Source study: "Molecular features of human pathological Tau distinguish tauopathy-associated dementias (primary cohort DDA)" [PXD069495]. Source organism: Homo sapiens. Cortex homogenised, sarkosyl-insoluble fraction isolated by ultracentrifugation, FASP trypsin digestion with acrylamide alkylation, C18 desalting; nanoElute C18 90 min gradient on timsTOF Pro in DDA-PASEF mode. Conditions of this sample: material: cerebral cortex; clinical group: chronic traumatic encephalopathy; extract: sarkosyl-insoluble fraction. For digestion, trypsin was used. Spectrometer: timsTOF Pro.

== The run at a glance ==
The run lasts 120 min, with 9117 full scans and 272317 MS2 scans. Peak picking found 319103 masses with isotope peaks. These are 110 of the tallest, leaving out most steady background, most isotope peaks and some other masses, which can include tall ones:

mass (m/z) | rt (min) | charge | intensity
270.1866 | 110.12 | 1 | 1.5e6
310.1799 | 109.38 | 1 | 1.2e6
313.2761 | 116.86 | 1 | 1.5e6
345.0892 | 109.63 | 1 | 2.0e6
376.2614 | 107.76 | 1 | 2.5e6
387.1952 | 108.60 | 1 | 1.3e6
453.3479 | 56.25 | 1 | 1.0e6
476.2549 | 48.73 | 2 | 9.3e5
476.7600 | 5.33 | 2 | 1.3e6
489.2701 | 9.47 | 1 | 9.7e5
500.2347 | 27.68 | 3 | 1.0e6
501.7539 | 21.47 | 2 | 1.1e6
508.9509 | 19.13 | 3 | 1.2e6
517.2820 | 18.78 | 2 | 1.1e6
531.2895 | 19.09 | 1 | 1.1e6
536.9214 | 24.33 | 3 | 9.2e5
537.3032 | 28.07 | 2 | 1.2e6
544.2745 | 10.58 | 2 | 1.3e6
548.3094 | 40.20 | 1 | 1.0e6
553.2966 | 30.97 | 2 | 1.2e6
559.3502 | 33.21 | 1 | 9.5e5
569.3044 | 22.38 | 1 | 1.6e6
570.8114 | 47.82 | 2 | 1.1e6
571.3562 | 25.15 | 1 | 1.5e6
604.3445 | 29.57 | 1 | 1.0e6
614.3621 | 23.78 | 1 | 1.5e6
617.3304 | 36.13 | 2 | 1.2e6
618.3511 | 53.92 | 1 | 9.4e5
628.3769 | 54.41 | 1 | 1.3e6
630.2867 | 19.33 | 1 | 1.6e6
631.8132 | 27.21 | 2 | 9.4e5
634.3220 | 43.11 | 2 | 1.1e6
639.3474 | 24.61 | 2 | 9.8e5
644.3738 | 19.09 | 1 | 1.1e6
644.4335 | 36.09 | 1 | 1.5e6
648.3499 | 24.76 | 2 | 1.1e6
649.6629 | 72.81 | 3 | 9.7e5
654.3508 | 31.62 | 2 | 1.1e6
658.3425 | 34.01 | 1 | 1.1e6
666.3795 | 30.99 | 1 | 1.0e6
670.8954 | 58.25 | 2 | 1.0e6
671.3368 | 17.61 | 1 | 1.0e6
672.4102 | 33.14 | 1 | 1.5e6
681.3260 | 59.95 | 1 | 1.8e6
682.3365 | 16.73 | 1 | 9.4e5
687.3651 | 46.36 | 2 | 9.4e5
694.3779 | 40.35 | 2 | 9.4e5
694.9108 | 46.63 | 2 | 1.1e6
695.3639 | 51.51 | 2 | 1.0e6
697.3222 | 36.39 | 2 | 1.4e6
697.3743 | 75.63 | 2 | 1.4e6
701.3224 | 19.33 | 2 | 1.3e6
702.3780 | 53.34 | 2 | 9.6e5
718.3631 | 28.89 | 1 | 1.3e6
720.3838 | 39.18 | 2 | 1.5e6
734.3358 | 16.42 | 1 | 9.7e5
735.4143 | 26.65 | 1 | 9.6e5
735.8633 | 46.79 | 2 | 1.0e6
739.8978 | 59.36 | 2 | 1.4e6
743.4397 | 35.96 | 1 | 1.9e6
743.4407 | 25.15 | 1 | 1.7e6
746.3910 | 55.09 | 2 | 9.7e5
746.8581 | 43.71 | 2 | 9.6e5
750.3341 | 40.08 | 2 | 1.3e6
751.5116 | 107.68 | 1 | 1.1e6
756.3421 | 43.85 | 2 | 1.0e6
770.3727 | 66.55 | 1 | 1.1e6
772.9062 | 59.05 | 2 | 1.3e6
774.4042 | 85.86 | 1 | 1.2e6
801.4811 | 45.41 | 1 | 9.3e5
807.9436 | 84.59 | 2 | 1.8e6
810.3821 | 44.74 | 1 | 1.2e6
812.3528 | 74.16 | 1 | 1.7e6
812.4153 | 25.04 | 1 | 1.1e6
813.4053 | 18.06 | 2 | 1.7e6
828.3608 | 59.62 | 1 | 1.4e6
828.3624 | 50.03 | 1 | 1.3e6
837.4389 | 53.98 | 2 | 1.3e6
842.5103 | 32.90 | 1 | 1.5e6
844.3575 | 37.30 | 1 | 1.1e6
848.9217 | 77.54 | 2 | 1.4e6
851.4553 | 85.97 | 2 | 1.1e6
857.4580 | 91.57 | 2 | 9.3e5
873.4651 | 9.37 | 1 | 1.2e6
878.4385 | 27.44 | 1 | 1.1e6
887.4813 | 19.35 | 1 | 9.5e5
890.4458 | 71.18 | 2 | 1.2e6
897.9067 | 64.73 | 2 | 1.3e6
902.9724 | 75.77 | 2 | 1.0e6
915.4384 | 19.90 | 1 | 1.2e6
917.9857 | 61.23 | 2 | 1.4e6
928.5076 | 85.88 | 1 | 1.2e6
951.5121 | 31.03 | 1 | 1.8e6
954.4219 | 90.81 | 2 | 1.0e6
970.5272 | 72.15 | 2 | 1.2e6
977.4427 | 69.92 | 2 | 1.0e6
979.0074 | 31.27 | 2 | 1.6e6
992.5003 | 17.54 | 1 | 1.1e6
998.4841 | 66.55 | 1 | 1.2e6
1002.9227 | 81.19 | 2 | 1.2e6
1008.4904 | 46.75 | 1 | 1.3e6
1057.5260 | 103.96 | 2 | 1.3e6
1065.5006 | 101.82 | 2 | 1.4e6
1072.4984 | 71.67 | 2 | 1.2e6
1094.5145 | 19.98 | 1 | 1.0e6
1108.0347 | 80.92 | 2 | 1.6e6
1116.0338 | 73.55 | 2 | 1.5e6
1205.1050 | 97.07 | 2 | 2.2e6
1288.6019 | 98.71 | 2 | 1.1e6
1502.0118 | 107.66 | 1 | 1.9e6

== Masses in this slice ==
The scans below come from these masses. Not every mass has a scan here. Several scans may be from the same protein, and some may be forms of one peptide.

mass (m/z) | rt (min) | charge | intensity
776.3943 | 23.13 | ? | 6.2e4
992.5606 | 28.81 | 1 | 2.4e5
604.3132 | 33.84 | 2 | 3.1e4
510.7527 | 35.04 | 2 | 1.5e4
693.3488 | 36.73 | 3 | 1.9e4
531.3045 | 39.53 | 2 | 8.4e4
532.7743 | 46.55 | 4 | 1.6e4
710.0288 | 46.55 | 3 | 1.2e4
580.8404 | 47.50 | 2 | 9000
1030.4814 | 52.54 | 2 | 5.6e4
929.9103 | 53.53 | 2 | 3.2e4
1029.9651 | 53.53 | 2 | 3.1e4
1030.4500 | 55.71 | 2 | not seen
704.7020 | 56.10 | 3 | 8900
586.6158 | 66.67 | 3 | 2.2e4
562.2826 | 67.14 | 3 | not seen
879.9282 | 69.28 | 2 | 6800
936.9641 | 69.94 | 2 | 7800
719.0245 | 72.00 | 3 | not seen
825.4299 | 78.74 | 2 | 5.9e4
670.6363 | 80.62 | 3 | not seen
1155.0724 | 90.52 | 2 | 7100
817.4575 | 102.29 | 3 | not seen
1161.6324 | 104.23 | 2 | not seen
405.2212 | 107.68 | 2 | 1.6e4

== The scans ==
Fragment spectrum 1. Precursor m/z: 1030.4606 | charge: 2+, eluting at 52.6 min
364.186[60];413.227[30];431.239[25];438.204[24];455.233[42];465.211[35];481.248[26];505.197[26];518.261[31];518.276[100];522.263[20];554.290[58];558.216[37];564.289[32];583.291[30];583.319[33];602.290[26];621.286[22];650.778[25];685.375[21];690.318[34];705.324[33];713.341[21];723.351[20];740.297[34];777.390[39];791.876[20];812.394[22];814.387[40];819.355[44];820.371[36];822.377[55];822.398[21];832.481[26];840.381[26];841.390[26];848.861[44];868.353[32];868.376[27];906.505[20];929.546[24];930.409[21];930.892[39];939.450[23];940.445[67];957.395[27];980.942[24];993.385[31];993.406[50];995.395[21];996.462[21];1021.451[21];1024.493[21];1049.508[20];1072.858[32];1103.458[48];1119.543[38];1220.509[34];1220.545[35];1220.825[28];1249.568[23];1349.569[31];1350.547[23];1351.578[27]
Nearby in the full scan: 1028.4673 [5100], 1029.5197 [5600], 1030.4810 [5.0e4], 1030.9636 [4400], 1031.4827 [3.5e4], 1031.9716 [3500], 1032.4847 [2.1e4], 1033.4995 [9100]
Ion assignments: y3 (431.239); y4 (518.276); y6 (690.318); y7 (819.355); y8 (993.406); y10 (1220.545); y11 (1349.569); y14 2+ (848.861); y15 2+ (930.409); b3 (364.186); b7 (840.381); b8 (939.450); b16 2+ (957.395); y3-H2O (413.227); y9-H2O (1103.458); b5-H2O (564.289); b7-H2O (822.377); b9-H2O (1049.508); precursor-H2O 2+ (1021.451); b7 13C (841.390)
Proposed peptide: TVYFAEEVQC[+71.0371]EGN[+0.9840]SFHK, 0.98
Source protein: Cysteine and glycine-rich protein 1 (CSRP1, P21291)

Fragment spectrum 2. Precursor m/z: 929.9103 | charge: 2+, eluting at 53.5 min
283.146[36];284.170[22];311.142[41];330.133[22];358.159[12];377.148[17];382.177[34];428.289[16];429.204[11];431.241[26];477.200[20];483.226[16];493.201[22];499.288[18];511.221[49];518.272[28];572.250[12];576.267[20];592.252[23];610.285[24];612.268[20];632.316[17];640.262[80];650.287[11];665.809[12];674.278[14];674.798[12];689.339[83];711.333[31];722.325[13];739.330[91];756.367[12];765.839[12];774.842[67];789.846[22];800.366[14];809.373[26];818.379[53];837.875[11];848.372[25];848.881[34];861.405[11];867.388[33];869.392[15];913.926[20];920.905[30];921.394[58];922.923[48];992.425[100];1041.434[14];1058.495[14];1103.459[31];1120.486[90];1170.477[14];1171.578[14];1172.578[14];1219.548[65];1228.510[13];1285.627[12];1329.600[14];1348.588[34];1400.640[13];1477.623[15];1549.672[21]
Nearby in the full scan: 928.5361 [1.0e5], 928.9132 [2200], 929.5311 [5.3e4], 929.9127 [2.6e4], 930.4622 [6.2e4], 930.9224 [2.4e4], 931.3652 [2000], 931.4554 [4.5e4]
Ion assignments: y2 (284.170); y3 (431.241); y4 (518.272); y5 (632.316); y6 (689.339); y7 (818.379); y8 (992.425); y9 (1120.486); y10 (1219.548); y10 2+ (610.285); y11 (1348.588); y11 2+ (674.798); y12 (1477.623); y13 2+ (774.842); y14 2+ (848.372); b2 (311.142); b3 (382.177); b4 (511.221); b5 (640.262); b6 (739.330); b7 (867.388); b8 (1041.434); b9 (1170.477); y7-H2O (800.366); y9-NH3 (1103.459); y13-H2O 2+ (765.839); b4-H2O (493.201); a2 (283.146); a4 (483.226); a5 (612.268); a6 (711.333); precursor-H2O 2+ (920.905); precursor-NH3 2+ (921.394); EEV internal (358.159); FAEE internal (477.200); y14 2+ 13C (848.881)
Proposed peptide: YFAEEVQC[+71.0371]EGNSFHK, 0.99
Source protein: Cysteine and glycine-rich protein 1 (CSRP1, P21291)

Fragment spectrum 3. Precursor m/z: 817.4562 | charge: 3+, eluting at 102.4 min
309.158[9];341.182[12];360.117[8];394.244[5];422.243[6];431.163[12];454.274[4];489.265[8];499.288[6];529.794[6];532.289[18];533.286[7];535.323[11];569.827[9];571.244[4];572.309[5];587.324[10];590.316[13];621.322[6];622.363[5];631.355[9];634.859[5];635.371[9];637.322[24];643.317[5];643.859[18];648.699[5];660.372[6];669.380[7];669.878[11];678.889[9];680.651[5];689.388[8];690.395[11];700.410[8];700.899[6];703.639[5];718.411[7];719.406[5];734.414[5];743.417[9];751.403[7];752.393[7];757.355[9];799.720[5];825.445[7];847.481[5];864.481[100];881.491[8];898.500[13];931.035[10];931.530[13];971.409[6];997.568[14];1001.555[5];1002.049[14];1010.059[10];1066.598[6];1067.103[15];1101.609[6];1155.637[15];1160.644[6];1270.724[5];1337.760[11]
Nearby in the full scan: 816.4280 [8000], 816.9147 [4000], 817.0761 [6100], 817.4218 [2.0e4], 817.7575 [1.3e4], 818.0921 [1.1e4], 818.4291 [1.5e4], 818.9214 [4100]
Ion assignments: y5 (489.265); y6 (590.316); y7 (689.388); b4 (454.274); b7 (751.403); b8 (864.481); b10 2+ (529.794); b14 2+ (743.417); b16 2+ (881.491); b17 2+ (931.035); b19 2+ (1010.059); b20 2+ (1066.598); y6-H2O (572.309); b12-NH3 2+ (634.859); b14-H2O 2+ (734.414); b19-NH3 2+ (1001.555); b21-NH3 2+ (1101.609); PPNIL internal (535.323); PEPEAI internal (637.322); b17 2+ 13C (931.530); b20 2+ 13C (1067.103)
Proposed peptide: KVPEPEAIPPNILSYLVTGISVN, 0.90
Source protein: Plasma membrane calcium-transporting ATPase 1 (ATP2B1, P20020)

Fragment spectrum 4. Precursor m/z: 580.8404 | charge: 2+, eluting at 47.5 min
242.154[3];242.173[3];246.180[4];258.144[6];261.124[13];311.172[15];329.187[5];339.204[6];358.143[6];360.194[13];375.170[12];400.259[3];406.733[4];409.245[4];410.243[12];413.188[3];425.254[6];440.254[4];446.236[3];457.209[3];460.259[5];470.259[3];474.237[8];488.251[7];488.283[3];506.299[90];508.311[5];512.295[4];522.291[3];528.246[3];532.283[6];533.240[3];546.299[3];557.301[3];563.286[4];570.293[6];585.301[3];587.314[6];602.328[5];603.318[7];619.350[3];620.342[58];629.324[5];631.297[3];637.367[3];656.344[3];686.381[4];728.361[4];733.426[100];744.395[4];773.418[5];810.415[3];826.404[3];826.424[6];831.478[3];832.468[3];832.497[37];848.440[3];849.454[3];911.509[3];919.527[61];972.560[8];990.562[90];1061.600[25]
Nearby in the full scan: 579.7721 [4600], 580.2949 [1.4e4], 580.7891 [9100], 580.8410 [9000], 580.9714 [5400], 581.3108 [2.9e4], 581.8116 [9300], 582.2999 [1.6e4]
Ion assignments: y2 (246.180); y3 (409.245); y4 (506.299); y5 (620.342); y6 (733.426); y7 (832.497); y8 (919.527); y9 (990.562); y10 (1061.600); b3 (242.154); b4 (329.187); y5-NH3 (603.318); y9-H2O (972.560); b4-H2O (311.172); b5-H2O (410.243); b7-H2O (637.367); ASV internal (258.144); PY internal (261.124); PYV internal (360.194); NPY internal (375.170); NPYV internal (474.237); LNPY internal (488.251)
Proposed peptide: VAASVLNPYVK, 0.99
Source protein: ATP synthase peripheral stalk subunit OSCP, mitochondrial (ATP5PO, P48047)

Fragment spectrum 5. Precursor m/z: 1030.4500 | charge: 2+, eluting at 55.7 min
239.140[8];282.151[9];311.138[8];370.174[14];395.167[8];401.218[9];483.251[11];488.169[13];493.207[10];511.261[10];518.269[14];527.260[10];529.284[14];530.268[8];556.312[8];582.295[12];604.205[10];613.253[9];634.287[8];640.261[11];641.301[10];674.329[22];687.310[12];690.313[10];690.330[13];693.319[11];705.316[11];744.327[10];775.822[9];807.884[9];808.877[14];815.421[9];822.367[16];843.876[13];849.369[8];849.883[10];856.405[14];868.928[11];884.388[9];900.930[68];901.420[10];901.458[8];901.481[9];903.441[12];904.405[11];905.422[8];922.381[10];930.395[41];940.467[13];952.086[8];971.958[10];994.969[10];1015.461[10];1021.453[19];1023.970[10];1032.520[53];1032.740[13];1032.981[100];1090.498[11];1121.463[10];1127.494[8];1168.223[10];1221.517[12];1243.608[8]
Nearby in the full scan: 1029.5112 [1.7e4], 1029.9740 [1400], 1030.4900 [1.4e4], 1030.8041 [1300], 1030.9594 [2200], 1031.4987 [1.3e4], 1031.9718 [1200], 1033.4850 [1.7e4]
Same precursor as scan 1, but 3 min later. Recurring here: that scan's y4, y6 and y15 2+.
Ion assignments: y4 (518.269); y6 (690.313); y9 (1121.463); y15 2+ (930.395); b4 (511.261); b5 (582.295); b6-H2O (693.319); b7-H2O (822.367); precursor-H2O 2+ (1021.453)
Proposed peptide: TVYFAEEVQC[+71.0371]EGN[+0.9840]SFHK, 0.65
Source protein: Cysteine and glycine-rich protein 1 (CSRP1, P21291), if the peptide is right

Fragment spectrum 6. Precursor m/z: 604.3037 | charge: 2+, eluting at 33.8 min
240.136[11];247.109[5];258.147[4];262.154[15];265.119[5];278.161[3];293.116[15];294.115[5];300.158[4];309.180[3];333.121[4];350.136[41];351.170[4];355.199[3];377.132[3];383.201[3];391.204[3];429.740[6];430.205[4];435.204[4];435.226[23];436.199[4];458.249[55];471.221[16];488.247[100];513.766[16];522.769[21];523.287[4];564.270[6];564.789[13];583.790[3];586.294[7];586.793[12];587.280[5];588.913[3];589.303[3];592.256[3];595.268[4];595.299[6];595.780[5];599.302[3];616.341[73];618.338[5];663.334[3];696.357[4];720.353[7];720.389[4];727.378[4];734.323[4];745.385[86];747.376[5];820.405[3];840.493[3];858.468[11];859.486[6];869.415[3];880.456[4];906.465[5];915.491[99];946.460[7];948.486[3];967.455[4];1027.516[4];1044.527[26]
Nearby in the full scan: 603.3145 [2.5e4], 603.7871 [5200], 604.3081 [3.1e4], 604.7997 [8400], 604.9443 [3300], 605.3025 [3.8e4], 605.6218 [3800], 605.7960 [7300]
Ion assignments: y2 (262.154); y4 (488.247); y5 (616.341); y6 (745.385); y7 (858.468); y7 2+ (429.740); y8 (915.491); y8 2+ (458.249); y9 (1044.527); y9 2+ (522.769); b2 (293.116); b3 (350.136); b5 (592.256); b6 (720.353); b8 (946.460); y4-NH3 (471.221); y5-NH3 2+ (300.158); y6-H2O (727.378); y9-NH3 (1027.516); y9-H2O 2+ (513.766); a2 (265.119); a5 (564.270); precursor-H2O 2+ (595.299); precursor-NH3 2+ (595.780); EK-H2O internal (240.136); EK internal (258.147); EKP internal (355.199)
Proposed peptide: YEGLEKPESR, 0.99
Source protein: Plasma membrane calcium-transporting ATPase 1 (ATP2B1, P20020) (or a close relative)

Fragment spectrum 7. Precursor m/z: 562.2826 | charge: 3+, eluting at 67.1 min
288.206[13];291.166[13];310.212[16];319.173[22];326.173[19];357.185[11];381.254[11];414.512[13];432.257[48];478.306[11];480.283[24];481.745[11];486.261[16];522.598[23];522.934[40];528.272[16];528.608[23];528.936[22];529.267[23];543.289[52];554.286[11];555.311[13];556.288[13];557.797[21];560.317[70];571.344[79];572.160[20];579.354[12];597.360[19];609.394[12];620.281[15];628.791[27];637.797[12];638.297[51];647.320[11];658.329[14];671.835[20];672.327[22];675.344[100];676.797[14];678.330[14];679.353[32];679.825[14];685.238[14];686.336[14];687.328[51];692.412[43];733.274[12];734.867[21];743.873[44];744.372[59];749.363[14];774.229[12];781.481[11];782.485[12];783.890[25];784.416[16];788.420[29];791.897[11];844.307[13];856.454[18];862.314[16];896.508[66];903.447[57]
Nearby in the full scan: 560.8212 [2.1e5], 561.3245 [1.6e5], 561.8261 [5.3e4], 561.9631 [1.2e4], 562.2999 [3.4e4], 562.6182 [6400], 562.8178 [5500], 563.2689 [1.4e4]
Ion assignments: -
Proposed peptide: no reliable match
Seems to contain ions of: IKESLPIDIDQLSGR, 3+, precursor 561.98. Ions: y3 (319.173); y4 (432.257); y5 (560.317); b5 (571.344); y6 (675.344); b7 (781.481); y7 (788.420); b8 (896.508); y8 (903.447)

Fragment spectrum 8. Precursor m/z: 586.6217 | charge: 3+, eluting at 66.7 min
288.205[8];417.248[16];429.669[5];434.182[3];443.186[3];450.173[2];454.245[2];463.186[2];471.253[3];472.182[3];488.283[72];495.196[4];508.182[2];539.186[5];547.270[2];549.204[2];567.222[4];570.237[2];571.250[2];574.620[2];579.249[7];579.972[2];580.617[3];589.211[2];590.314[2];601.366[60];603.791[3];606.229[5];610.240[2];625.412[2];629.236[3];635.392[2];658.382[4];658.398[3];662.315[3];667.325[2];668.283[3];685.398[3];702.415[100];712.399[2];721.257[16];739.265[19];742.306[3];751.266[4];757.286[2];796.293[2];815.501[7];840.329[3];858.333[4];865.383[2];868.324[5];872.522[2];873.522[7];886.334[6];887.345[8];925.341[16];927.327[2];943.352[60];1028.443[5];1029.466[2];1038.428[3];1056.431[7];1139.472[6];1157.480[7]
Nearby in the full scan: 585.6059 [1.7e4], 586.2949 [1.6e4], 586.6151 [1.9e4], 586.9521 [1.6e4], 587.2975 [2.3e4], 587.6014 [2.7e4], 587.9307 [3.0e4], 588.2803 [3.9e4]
Ion assignments: y2 (288.205); y3 (417.248); y4 (488.283); y5 (601.366); y6 (702.415); y7 (815.501); y8 (872.522); b5 (567.222); b7 (739.265); b8 (886.334); b9 (943.352); b9 2+ (472.182); b10 (1056.431); b11 (1157.480); b11 2+ (579.249); y4-NH3 (471.253); y6-NH3 (685.398); b4-H2O (434.182); b5-H2O (549.204); b6-H2O (606.229); b7-H2O (721.257); b8-H2O (868.324); b9-H2O (925.341); b10-H2O (1038.428); b11-H2O (1139.472); b11-H2O 2+ (570.237); a8 (858.333); a10 (1028.443); precursor-H2O 3+ (580.617)
Proposed peptide: EANHDGDFGITLAELR, 0.99
Source protein: Plasma membrane calcium-transporting ATPase 1 (ATP2B1, P20020)

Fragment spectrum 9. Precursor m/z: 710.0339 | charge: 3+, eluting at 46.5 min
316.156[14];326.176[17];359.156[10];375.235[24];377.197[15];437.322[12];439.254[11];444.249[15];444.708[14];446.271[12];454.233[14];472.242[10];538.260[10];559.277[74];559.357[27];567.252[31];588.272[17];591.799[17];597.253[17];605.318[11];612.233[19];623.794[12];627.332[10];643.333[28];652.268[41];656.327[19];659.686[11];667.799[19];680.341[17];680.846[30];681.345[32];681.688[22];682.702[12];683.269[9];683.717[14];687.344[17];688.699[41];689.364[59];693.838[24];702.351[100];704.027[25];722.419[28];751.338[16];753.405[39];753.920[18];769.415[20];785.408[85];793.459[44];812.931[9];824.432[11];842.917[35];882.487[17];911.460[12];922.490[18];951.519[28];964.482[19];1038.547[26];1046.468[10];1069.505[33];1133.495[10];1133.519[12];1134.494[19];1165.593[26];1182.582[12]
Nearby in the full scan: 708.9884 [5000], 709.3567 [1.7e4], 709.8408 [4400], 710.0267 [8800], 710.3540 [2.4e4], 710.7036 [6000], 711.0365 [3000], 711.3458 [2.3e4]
Ion assignments: y6 (652.268); y7 (751.338); y8 2+ (444.708); y10 (1046.468); y11 (1133.495); y11 2+ (567.252); y12 2+ (623.794); y13 2+ (680.341); y15 2+ (785.408); y16 2+ (842.917); y18 2+ (964.482); b3 (316.156); b4 (444.249); b5 (559.277); b6 (656.327); b7 (769.415); b8 (882.487); b13 2+ (689.364); y6-CH4SO (588.272); y7-CH4SO (687.344); y11-CH4SO (1069.505); y12-CH4SO (1182.582); y12-CH4SO 2+ (591.799); y15-CH4SO 2+ (753.405); b13-NH3 2+ (680.846); precursor-CH4SO 3+ (688.699); precursor-H2O 3+ (704.027); DKD internal (359.156); DPLL internal (439.254); LDKD internal (472.242); b13-NH3 2+ 13C (681.345)
Proposed peptide: SLDKDPLLLSGTHVM[+15.9949]EGSGR, 0.99
Source protein: Plasma membrane calcium-transporting ATPase 1 (ATP2B1, P20020)

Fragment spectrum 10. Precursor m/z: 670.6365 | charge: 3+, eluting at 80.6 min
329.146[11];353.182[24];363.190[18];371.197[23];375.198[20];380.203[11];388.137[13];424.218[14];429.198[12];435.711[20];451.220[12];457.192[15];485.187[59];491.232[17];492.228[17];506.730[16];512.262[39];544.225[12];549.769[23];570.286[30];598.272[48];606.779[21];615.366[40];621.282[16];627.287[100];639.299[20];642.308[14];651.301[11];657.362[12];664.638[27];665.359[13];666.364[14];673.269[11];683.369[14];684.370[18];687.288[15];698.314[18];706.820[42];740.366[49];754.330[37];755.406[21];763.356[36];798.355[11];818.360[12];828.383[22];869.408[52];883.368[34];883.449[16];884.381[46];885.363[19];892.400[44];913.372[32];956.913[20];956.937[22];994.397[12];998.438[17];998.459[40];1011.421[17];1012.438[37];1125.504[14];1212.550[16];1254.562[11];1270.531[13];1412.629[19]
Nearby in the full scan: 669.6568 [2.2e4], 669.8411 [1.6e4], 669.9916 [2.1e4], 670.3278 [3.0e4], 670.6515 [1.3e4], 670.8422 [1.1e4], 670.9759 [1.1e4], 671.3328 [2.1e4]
Ion assignments: y3 (375.198); y4 (512.262); y5 (627.287); y6 (740.366); y7 (869.408); y8 (998.459); y10 (1212.550); y10 2+ (606.779); y12 (1412.629); y12 2+ (706.820); y13 2+ (763.356); y15 2+ (892.400); y16 2+ (956.913); b4 (485.187); b5 (598.272); b7 (798.355); b8 (913.372); b9 (1012.438); b11 (1270.531); b14 2+ (818.360); y12-NH3 2+ (698.314); b6-H2O (651.301); a4 (457.192); precursor-H2O 3+ (664.638); EEE internal (388.137); LAED internal (429.198)
Proposed peptide: PEEELAEDVEEIDHAER, 0.99
Source protein: Plasma membrane calcium-transporting ATPase 1 (ATP2B1, P20020)

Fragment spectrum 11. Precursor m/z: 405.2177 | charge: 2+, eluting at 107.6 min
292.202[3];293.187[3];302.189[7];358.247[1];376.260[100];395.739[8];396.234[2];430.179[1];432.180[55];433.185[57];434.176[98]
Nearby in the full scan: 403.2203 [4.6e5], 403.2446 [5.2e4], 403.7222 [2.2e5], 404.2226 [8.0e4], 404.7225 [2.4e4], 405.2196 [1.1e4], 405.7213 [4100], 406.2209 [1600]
Ion assignments: -
Proposed peptide: unknown

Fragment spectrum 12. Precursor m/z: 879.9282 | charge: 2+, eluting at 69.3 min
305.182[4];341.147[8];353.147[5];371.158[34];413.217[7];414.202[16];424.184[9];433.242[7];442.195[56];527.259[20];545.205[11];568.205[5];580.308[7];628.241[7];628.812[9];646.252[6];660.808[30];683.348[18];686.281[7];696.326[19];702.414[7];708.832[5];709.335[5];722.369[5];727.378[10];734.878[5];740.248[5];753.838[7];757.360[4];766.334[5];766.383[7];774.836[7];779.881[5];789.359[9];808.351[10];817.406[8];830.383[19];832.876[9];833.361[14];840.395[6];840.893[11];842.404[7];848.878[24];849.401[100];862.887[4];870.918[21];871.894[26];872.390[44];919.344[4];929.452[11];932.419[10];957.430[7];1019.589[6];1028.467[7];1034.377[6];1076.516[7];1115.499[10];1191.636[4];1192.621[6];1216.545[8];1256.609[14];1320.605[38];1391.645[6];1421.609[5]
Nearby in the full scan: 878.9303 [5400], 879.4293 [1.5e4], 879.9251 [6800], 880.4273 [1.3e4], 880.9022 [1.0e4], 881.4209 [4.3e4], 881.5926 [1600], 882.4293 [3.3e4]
Ion assignments: y6 (702.414); y9 (1019.589); y11 (1191.636); y13 2+ (722.369); y14 2+ (779.881); b5 (568.205); b7 (740.248); precursor-H2O 2+ (870.918)
Proposed peptide: EAN[+0.9840]HDGDFGITLAELR, 0.60
Source protein: Plasma membrane calcium-transporting ATPase 1 (ATP2B1, P20020), if the peptide is right

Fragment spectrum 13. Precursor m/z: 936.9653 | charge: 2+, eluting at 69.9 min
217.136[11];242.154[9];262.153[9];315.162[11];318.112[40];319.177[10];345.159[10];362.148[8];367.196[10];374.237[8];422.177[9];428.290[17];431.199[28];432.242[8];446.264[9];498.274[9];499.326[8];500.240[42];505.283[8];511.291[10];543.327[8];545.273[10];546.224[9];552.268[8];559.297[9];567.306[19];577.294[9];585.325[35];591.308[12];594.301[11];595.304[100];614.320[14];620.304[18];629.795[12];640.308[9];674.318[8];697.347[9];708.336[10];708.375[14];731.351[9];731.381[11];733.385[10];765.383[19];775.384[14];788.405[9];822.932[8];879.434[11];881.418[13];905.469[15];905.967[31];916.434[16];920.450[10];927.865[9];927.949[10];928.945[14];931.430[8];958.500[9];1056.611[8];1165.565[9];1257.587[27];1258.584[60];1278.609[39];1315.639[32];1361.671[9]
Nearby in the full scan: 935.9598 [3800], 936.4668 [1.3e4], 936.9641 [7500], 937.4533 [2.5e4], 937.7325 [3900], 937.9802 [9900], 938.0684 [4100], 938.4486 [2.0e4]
Ion assignments: y4 (446.264); y5 (620.304); y6 (733.385); y11 (1278.609); y12 2+ (708.336); b3 (345.159); b5 (595.304); y3-H2O (315.162); b5-H2O (577.294); a5 (567.306); precursor-H2O 2+ (927.949); PGEDF internal (546.224)
Proposed peptide: C[+71.0371]GILHPGEDFLC[+71.0371]LEGK, 0.45 / C[+71.0371]GIIHPGEDFLC[+71.0371]LEGK, 0.45
Leucine and isoleucine cannot be told apart here.
Source protein: Plasma membrane calcium-transporting ATPase 1 (ATP2B1, P20020) (or a close relative)

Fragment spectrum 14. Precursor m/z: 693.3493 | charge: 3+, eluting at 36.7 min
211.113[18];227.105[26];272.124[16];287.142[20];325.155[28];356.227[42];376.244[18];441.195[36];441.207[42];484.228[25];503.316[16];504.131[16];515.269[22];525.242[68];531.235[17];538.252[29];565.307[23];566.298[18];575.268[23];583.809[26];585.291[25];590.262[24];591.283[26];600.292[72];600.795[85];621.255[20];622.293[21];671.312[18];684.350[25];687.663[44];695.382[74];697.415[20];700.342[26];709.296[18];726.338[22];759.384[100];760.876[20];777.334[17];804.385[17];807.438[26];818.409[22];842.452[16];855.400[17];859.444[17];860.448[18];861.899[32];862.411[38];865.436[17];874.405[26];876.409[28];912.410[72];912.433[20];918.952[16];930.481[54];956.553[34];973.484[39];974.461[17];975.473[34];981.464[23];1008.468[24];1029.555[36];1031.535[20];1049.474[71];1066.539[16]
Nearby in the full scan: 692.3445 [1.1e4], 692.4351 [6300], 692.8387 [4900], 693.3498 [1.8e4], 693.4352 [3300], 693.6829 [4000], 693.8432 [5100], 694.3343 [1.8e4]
Ion assignments: y3 (484.228); y5 (726.338); y6 (855.400); y7 (912.410); y8 (1049.474); y8 2+ (525.242); y13 2+ (760.876); y14 2+ (804.385); y15 2+ (861.899); y17 2+ (975.473); b3 (356.227); b8 (859.444); b9 (930.481); b10 (1029.555); b11 2+ (583.809); precursor-NH3 3+ (687.663); b8 13C (860.448)
Proposed peptide: KNLDSTTVAVHGEEIYC[+71.0371]K, 0.99
Source protein: Cysteine and glycine-rich protein 1 (CSRP1, P21291)

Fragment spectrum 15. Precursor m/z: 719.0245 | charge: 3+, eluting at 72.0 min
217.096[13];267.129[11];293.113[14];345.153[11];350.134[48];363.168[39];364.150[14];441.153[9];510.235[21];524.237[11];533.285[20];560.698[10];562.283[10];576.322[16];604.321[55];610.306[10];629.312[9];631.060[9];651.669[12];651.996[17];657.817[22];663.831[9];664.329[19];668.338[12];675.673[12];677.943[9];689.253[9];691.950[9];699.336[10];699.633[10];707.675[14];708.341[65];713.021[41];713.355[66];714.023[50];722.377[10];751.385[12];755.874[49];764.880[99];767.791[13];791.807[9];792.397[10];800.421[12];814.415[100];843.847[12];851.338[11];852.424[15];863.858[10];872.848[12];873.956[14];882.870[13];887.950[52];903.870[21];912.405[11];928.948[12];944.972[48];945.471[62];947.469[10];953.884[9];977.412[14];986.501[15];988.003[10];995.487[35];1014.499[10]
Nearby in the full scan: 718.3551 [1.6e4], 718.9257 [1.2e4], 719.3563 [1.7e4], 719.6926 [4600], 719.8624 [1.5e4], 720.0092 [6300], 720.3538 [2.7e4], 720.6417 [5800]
Ion assignments: b5 (533.285); b6 (604.321); b10 (1014.499); b12 2+ (657.817); b13 2+ (708.341); b14 2+ (764.880); b15 2+ (814.415); b16 2+ (887.950); b17 2+ (944.972); b18 2+ (995.487); y3-H2O (363.168); y3-NH3 (364.150); y4-H2O (510.235); y8-H2O (986.501); y9-H2O 2+ (562.283); b13-H2O 2+ (699.336); b14-H2O 2+ (755.874); a6 (576.322); precursor-H2O 3+ (713.021); precursor-NH3 3+ (713.355); b17 2+ 13C (945.471)
Proposed peptide: NAPLHAPPSEHYTIVFNTF, 0.99
Source protein: Plasma membrane calcium-transporting ATPase 1 (ATP2B1, P20020)

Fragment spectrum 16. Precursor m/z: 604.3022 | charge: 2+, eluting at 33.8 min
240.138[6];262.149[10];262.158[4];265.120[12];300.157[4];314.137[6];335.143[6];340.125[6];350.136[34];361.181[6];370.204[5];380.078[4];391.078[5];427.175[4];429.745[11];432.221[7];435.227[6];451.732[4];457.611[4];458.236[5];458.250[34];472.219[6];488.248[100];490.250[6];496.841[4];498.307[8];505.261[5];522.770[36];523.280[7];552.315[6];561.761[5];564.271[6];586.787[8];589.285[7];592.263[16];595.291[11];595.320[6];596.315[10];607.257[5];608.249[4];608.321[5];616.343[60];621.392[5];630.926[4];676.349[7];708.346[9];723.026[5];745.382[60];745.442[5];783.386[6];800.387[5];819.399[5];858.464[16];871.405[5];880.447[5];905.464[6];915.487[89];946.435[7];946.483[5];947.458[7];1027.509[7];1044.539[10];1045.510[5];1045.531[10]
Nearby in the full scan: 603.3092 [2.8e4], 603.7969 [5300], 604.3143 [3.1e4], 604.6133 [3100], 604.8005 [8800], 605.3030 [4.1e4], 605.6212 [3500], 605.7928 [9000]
Same precursor as scan 6 and at about the same time. Shared peaks include that scan's y5, y6, y7, y7 2+, y8, y8 2+, y9 and y9 2+.
Ion assignments: y2 (262.149); y4 (488.248); y5 (616.343); y6 (745.382); y7 (858.464); y7 2+ (429.745); y8 (915.487); y8 2+ (458.250); y9 (1044.539); y9 2+ (522.770); b3 (350.136); b5 (592.263); b8 (946.435); y5-NH3 2+ (300.157); y9-NH3 (1027.509); b7-NH3 (800.387); a2 (265.120); a5 (564.271); precursor-H2O 2+ (595.291); PES internal (314.137)
Proposed peptide: YEGLEKPESR, 0.99
Source protein: Plasma membrane calcium-transporting ATPase 1 (ATP2B1, P20020) (or a close relative)

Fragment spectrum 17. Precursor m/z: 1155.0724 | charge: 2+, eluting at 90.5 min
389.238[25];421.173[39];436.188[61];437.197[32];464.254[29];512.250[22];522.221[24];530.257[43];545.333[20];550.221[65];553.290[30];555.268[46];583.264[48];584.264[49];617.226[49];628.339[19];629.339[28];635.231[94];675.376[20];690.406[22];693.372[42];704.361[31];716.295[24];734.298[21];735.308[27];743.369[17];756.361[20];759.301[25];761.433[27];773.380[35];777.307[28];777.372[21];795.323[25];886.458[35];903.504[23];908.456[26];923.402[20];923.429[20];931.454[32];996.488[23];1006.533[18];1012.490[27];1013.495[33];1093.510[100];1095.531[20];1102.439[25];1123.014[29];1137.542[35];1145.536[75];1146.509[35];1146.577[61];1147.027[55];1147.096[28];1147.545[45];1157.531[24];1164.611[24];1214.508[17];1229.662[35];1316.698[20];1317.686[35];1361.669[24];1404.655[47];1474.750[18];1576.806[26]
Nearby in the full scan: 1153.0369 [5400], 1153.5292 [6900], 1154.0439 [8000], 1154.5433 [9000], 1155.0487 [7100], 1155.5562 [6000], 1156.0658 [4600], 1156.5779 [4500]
Ion assignments: y3 (389.238); y6 (690.406); y7 (761.433); y11 (1229.662); y12 (1316.698); y14 (1474.750); y19 2+ (1012.490); b6 (635.231); b7 (734.298); b6-H2O (617.226); b7-H2O (716.295)
Proposed peptide: GEVPC[+47.9847]TVTSASPLEEATLSELK, 0.40
Source protein: ATP synthase peripheral stalk subunit OSCP, mitochondrial (ATP5PO, P48047), if the peptide is right

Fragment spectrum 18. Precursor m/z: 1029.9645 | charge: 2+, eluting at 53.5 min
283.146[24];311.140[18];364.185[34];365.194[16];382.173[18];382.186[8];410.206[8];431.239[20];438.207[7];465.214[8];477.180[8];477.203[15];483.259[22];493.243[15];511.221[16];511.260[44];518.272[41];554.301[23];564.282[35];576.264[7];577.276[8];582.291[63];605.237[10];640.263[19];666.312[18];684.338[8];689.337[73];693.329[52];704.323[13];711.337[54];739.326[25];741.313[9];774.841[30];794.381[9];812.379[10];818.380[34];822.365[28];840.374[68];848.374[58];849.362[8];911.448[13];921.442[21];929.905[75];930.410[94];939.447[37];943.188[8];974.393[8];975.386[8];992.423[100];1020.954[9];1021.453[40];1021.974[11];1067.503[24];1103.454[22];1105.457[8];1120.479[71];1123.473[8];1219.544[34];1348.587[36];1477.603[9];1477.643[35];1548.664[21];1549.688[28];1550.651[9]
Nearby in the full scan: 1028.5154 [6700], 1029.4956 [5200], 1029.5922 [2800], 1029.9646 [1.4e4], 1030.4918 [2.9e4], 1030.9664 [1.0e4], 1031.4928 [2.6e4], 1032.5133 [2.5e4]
Compared with scan 1, the neutral mass is about 0.99 Da lighter. Recurring here: scan 1's b3, b7, b8, y3 and y4. Moved by the same mass: that scan's y6 to 689.337, y7 to 818.380, y8 to 992.423, y10 to 1219.544, y11 to 1348.587.
Ion assignments: y3 (431.239); y4 (518.272); y6 (689.337); y7 (818.380); y8 (992.423); y9 (1120.479); y10 (1219.544); y11 (1348.587); y12 (1477.643); y12 2+ (739.326); y13 (1548.664); y13 2+ (774.841); y14 2+ (848.374); y15 2+ (929.905); b3 (364.185); b4 (511.260); b5 (582.291); b6 (711.337); b7 (840.374); b8 (939.447); b9 (1067.503); y8-NH3 (975.386); y9-NH3 (1103.454); b4-H2O (493.243); b5-H2O (564.282); b6-H2O (693.329); b7-H2O (822.365); b8-H2O (921.442); a4 (483.259); a5 (554.301); a7 (812.379); a8 (911.448); precursor-H2O 2+ (1020.954); precursor-NH3 2+ (1021.453); YF-CO internal (283.146); YF internal (311.140); YFA internal (382.173); VYF internal (410.206); YFAE internal (511.221); y15 2+ 13C (930.410)
Proposed peptide: TVYFAEEVQC[+71.0371]EGNSFHK, 0.99
Source protein: Cysteine and glycine-rich protein 1 (CSRP1, P21291)

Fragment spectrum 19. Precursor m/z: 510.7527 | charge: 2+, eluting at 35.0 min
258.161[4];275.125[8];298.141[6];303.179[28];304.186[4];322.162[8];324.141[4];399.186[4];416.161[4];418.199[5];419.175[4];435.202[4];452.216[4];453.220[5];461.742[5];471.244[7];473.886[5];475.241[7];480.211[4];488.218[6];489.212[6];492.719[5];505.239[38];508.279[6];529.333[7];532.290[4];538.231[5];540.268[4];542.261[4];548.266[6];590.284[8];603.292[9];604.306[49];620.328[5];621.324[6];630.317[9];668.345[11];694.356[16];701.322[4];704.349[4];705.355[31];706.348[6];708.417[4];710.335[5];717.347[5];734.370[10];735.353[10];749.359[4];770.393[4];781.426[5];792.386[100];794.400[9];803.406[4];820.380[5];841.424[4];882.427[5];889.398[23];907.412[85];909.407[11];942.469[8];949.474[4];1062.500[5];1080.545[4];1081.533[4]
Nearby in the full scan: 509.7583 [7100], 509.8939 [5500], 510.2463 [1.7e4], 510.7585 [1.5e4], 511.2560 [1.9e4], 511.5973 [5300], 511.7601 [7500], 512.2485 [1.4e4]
Ion assignments: y2 (303.179); y3 (418.199); y4 (505.239); y5 (604.306); y6 (705.355); y7 (792.386); y8 (907.412); b6 (603.292); y4-NH3 (488.218); y8-H2O (889.398); b3-H2O (298.141); b4-H2O (399.186)
Proposed peptide: IDSTVSDQR, 0.99
Source protein: Plasma membrane calcium-transporting ATPase 1 (ATP2B1, P20020)

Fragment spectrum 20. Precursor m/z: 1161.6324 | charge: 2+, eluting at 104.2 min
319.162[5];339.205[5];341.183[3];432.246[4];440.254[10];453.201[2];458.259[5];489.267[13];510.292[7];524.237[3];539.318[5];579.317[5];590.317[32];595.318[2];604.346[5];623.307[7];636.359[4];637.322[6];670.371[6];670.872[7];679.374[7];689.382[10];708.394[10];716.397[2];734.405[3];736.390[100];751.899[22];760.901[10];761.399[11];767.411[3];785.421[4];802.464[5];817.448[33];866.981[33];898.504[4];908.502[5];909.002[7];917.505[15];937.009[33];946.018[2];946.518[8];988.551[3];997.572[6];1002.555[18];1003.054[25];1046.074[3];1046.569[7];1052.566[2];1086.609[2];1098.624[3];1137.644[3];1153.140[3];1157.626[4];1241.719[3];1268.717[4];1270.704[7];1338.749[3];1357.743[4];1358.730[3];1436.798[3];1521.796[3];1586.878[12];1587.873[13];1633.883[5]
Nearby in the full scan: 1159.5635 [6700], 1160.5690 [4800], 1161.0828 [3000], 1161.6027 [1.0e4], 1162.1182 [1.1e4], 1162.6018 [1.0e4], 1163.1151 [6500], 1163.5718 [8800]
Relative to scan 3, this peptide measures about 128.10 Da lighter. The peaks in common include that scan's y5, y6 and y7. Shifted by that mass: that scan's b7 to 623.307 (b6 here), b8 to 736.390 (b7 here).
Ion assignments: y3 (319.162); y4 (432.246); y5 (489.267); y6 (590.317); y7 (689.382); y8 (802.464); y10 (1052.566); y15 (1586.878); b6 (623.307); b7 (736.390); b11 (1157.626); b12 (1270.704); b13 (1357.743); b15 (1633.883); a7 (708.394); precursor-NH3 2+ (1153.140); PEPE internal (453.201); PEPEA internal (524.237); PEPEAI internal (637.322); y15 13C (1587.873)
Proposed peptide: VPEPEAIPPNILSYLVTGISVN, 0.98
Source protein: Plasma membrane calcium-transporting ATPase 1 (ATP2B1, P20020)

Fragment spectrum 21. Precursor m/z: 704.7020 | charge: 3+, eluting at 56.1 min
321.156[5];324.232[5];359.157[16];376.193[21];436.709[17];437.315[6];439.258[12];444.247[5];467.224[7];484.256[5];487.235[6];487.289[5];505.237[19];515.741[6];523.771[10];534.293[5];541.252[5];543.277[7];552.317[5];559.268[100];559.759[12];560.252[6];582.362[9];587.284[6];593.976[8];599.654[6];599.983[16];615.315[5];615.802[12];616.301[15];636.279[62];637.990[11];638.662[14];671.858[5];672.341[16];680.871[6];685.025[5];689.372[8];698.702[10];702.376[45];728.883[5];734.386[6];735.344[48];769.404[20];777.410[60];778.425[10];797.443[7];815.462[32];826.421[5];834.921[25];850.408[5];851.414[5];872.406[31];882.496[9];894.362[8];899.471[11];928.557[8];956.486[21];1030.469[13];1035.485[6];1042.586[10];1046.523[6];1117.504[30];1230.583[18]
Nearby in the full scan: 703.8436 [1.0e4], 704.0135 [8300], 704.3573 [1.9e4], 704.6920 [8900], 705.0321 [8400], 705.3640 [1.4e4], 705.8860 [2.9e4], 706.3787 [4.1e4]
Against scan 9, the neutral mass is about 16.00 Da lighter. Shared peaks include scan 9's b4, b5, b7, b8 and b13 2+. Shifted by that mass, divided by the ion's charge: scan 9's y6 to 636.279, y7 to 735.344, y8 2+ to 436.709, y10 to 1030.469, y11 to 1117.504.
Ion assignments: y4 (376.193); y5 (505.237); y6 (636.279); y7 (735.344); y8 (872.406); y8 2+ (436.709); y9 2+ (487.235); y10 (1030.469); y10 2+ (515.741); y11 (1117.504); y12 (1230.583); y12 2+ (615.802); y13 2+ (672.341); y14 2+ (728.883); y15 2+ (777.410); y16 2+ (834.921); y17 3+ (599.654); y18 2+ (956.486); y18 3+ (637.990); b4 (444.247); b5 (559.268); b7 (769.404); b8 (882.496); b13 2+ (689.372); y16-NH3 2+ (826.421); b13-NH3 2+ (680.871); precursor-H2O 3+ (698.702); DKD internal (359.157); PLLL internal (437.315); DPLL internal (439.258); y12 2+ 13C (616.301)
Proposed peptide: SLDKDPLLLSGTHVMEGSGR, 0.99
Source protein: Plasma membrane calcium-transporting ATPase 1 (ATP2B1, P20020)

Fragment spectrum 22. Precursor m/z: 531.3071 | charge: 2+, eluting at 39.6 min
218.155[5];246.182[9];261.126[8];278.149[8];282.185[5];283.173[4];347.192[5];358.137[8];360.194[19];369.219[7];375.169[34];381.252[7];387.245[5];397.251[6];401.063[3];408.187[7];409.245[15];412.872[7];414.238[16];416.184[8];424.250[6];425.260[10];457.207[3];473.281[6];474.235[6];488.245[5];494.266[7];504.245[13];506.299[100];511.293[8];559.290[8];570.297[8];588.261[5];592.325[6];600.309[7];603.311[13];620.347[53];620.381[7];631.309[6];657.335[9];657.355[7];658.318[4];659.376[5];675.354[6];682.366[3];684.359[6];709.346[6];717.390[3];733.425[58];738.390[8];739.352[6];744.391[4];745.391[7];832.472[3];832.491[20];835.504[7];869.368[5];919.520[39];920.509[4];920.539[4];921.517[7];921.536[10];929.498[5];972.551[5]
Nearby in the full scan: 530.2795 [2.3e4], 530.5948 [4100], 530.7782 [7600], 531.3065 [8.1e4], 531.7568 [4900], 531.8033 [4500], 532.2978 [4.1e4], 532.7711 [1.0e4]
Relative to scan 4, the neutral mass is about 99.07 Da lighter. The peaks in common include scan 4's y2, y3, y4, y5, y6, y7 and y8.
Ion assignments: y2 (246.182); y3 (409.245); y4 (506.299); y5 (620.347); y6 (733.425); y7 (832.491); y8 (919.520); y5-NH3 (603.311); y9-H2O (972.551); b5-H2O (424.250); PY internal (261.126); PYV internal (360.194); NPY internal (375.169); SVLN internal (414.238); NPYV internal (474.235)
Proposed peptide: AASVLNPYVK, 0.99
Source protein: ATP synthase peripheral stalk subunit OSCP, mitochondrial (ATP5PO, P48047)

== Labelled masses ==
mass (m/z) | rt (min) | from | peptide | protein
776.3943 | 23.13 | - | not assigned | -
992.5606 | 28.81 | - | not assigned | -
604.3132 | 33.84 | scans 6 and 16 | YEGLEKPESR | ATP2B1 (or a close relative)
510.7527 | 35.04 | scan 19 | IDSTVSDQR | ATP2B1
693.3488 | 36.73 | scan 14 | KNLDSTTVAVHGEEIYC[+71.0371]K | CSRP1
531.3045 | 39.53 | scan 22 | AASVLNPYVK | ATP5PO
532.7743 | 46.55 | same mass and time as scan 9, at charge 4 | SLDKDPLLLSGTHVM[+15.9949]EGSGR | ATP2B1
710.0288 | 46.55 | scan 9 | SLDKDPLLLSGTHVM[+15.9949]EGSGR | ATP2B1
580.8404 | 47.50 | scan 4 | VAASVLNPYVK | ATP5PO
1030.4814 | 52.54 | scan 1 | TVYFAEEVQC[+71.0371]EGN[+0.9840]SFHK | CSRP1
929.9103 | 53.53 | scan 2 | YFAEEVQC[+71.0371]EGNSFHK | CSRP1
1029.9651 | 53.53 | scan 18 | TVYFAEEVQC[+71.0371]EGNSFHK | CSRP1
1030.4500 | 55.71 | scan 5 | TVYFAEEVQC[+71.0371]EGN[+0.9840]SFHK (uncertain) | CSRP1, if the peptide is right
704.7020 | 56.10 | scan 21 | SLDKDPLLLSGTHVMEGSGR | ATP2B1
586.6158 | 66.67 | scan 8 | EANHDGDFGITLAELR | ATP2B1
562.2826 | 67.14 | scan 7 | not assigned | -
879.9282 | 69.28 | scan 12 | EAN[+0.9840]HDGDFGITLAELR (uncertain) | ATP2B1, if the peptide is right
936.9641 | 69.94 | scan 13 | C[+71.0371]GILHPGEDFLC[+71.0371]LEGK (I or L uncertain) | ATP2B1 (or a close relative)
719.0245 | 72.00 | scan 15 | NAPLHAPPSEHYTIVFNTF | ATP2B1
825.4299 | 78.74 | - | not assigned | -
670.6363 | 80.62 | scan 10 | PEEELAEDVEEIDHAER | ATP2B1
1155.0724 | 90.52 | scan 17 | GEVPC[+47.9847]TVTSASPLEEATLSELK (only a guess) | ATP5PO, if the peptide is right
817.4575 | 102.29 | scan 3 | KVPEPEAIPPNILSYLVTGISVN | ATP2B1
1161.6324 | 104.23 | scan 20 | VPEPEAIPPNILSYLVTGISVN | ATP2B1
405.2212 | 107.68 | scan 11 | not assigned | -

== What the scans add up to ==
- Scans 1, 2, 14 and 18: 3 peptides of Cysteine and glycine-rich protein 1 (CSRP1, P21291). These scans cover residues 16-32 and 42-59 of its 193 residues. Scan 5 may belong here too.
- Scans 3, 6, 8, 9, 10, 13, 15, 16, 19, 20 and 21: 9 peptides of Plasma membrane calcium-transporting ATPase 1 (ATP2B1, P20020). These scans cover residues 20-35, 253-272, 499-521, 722-737, 781-789, 961-979, 1082-1098 and 1129-1138 of its 1220 residues. 2 of the peptides could also come from a close relative. Scan 12 may belong here too.
- Scans 4 and 22: 2 peptides of ATP synthase peripheral stalk subunit OSCP, mitochondrial (ATP5PO, P48047). These scans cover residues 74-84 of its 213 residues. Scan 17 may belong here too.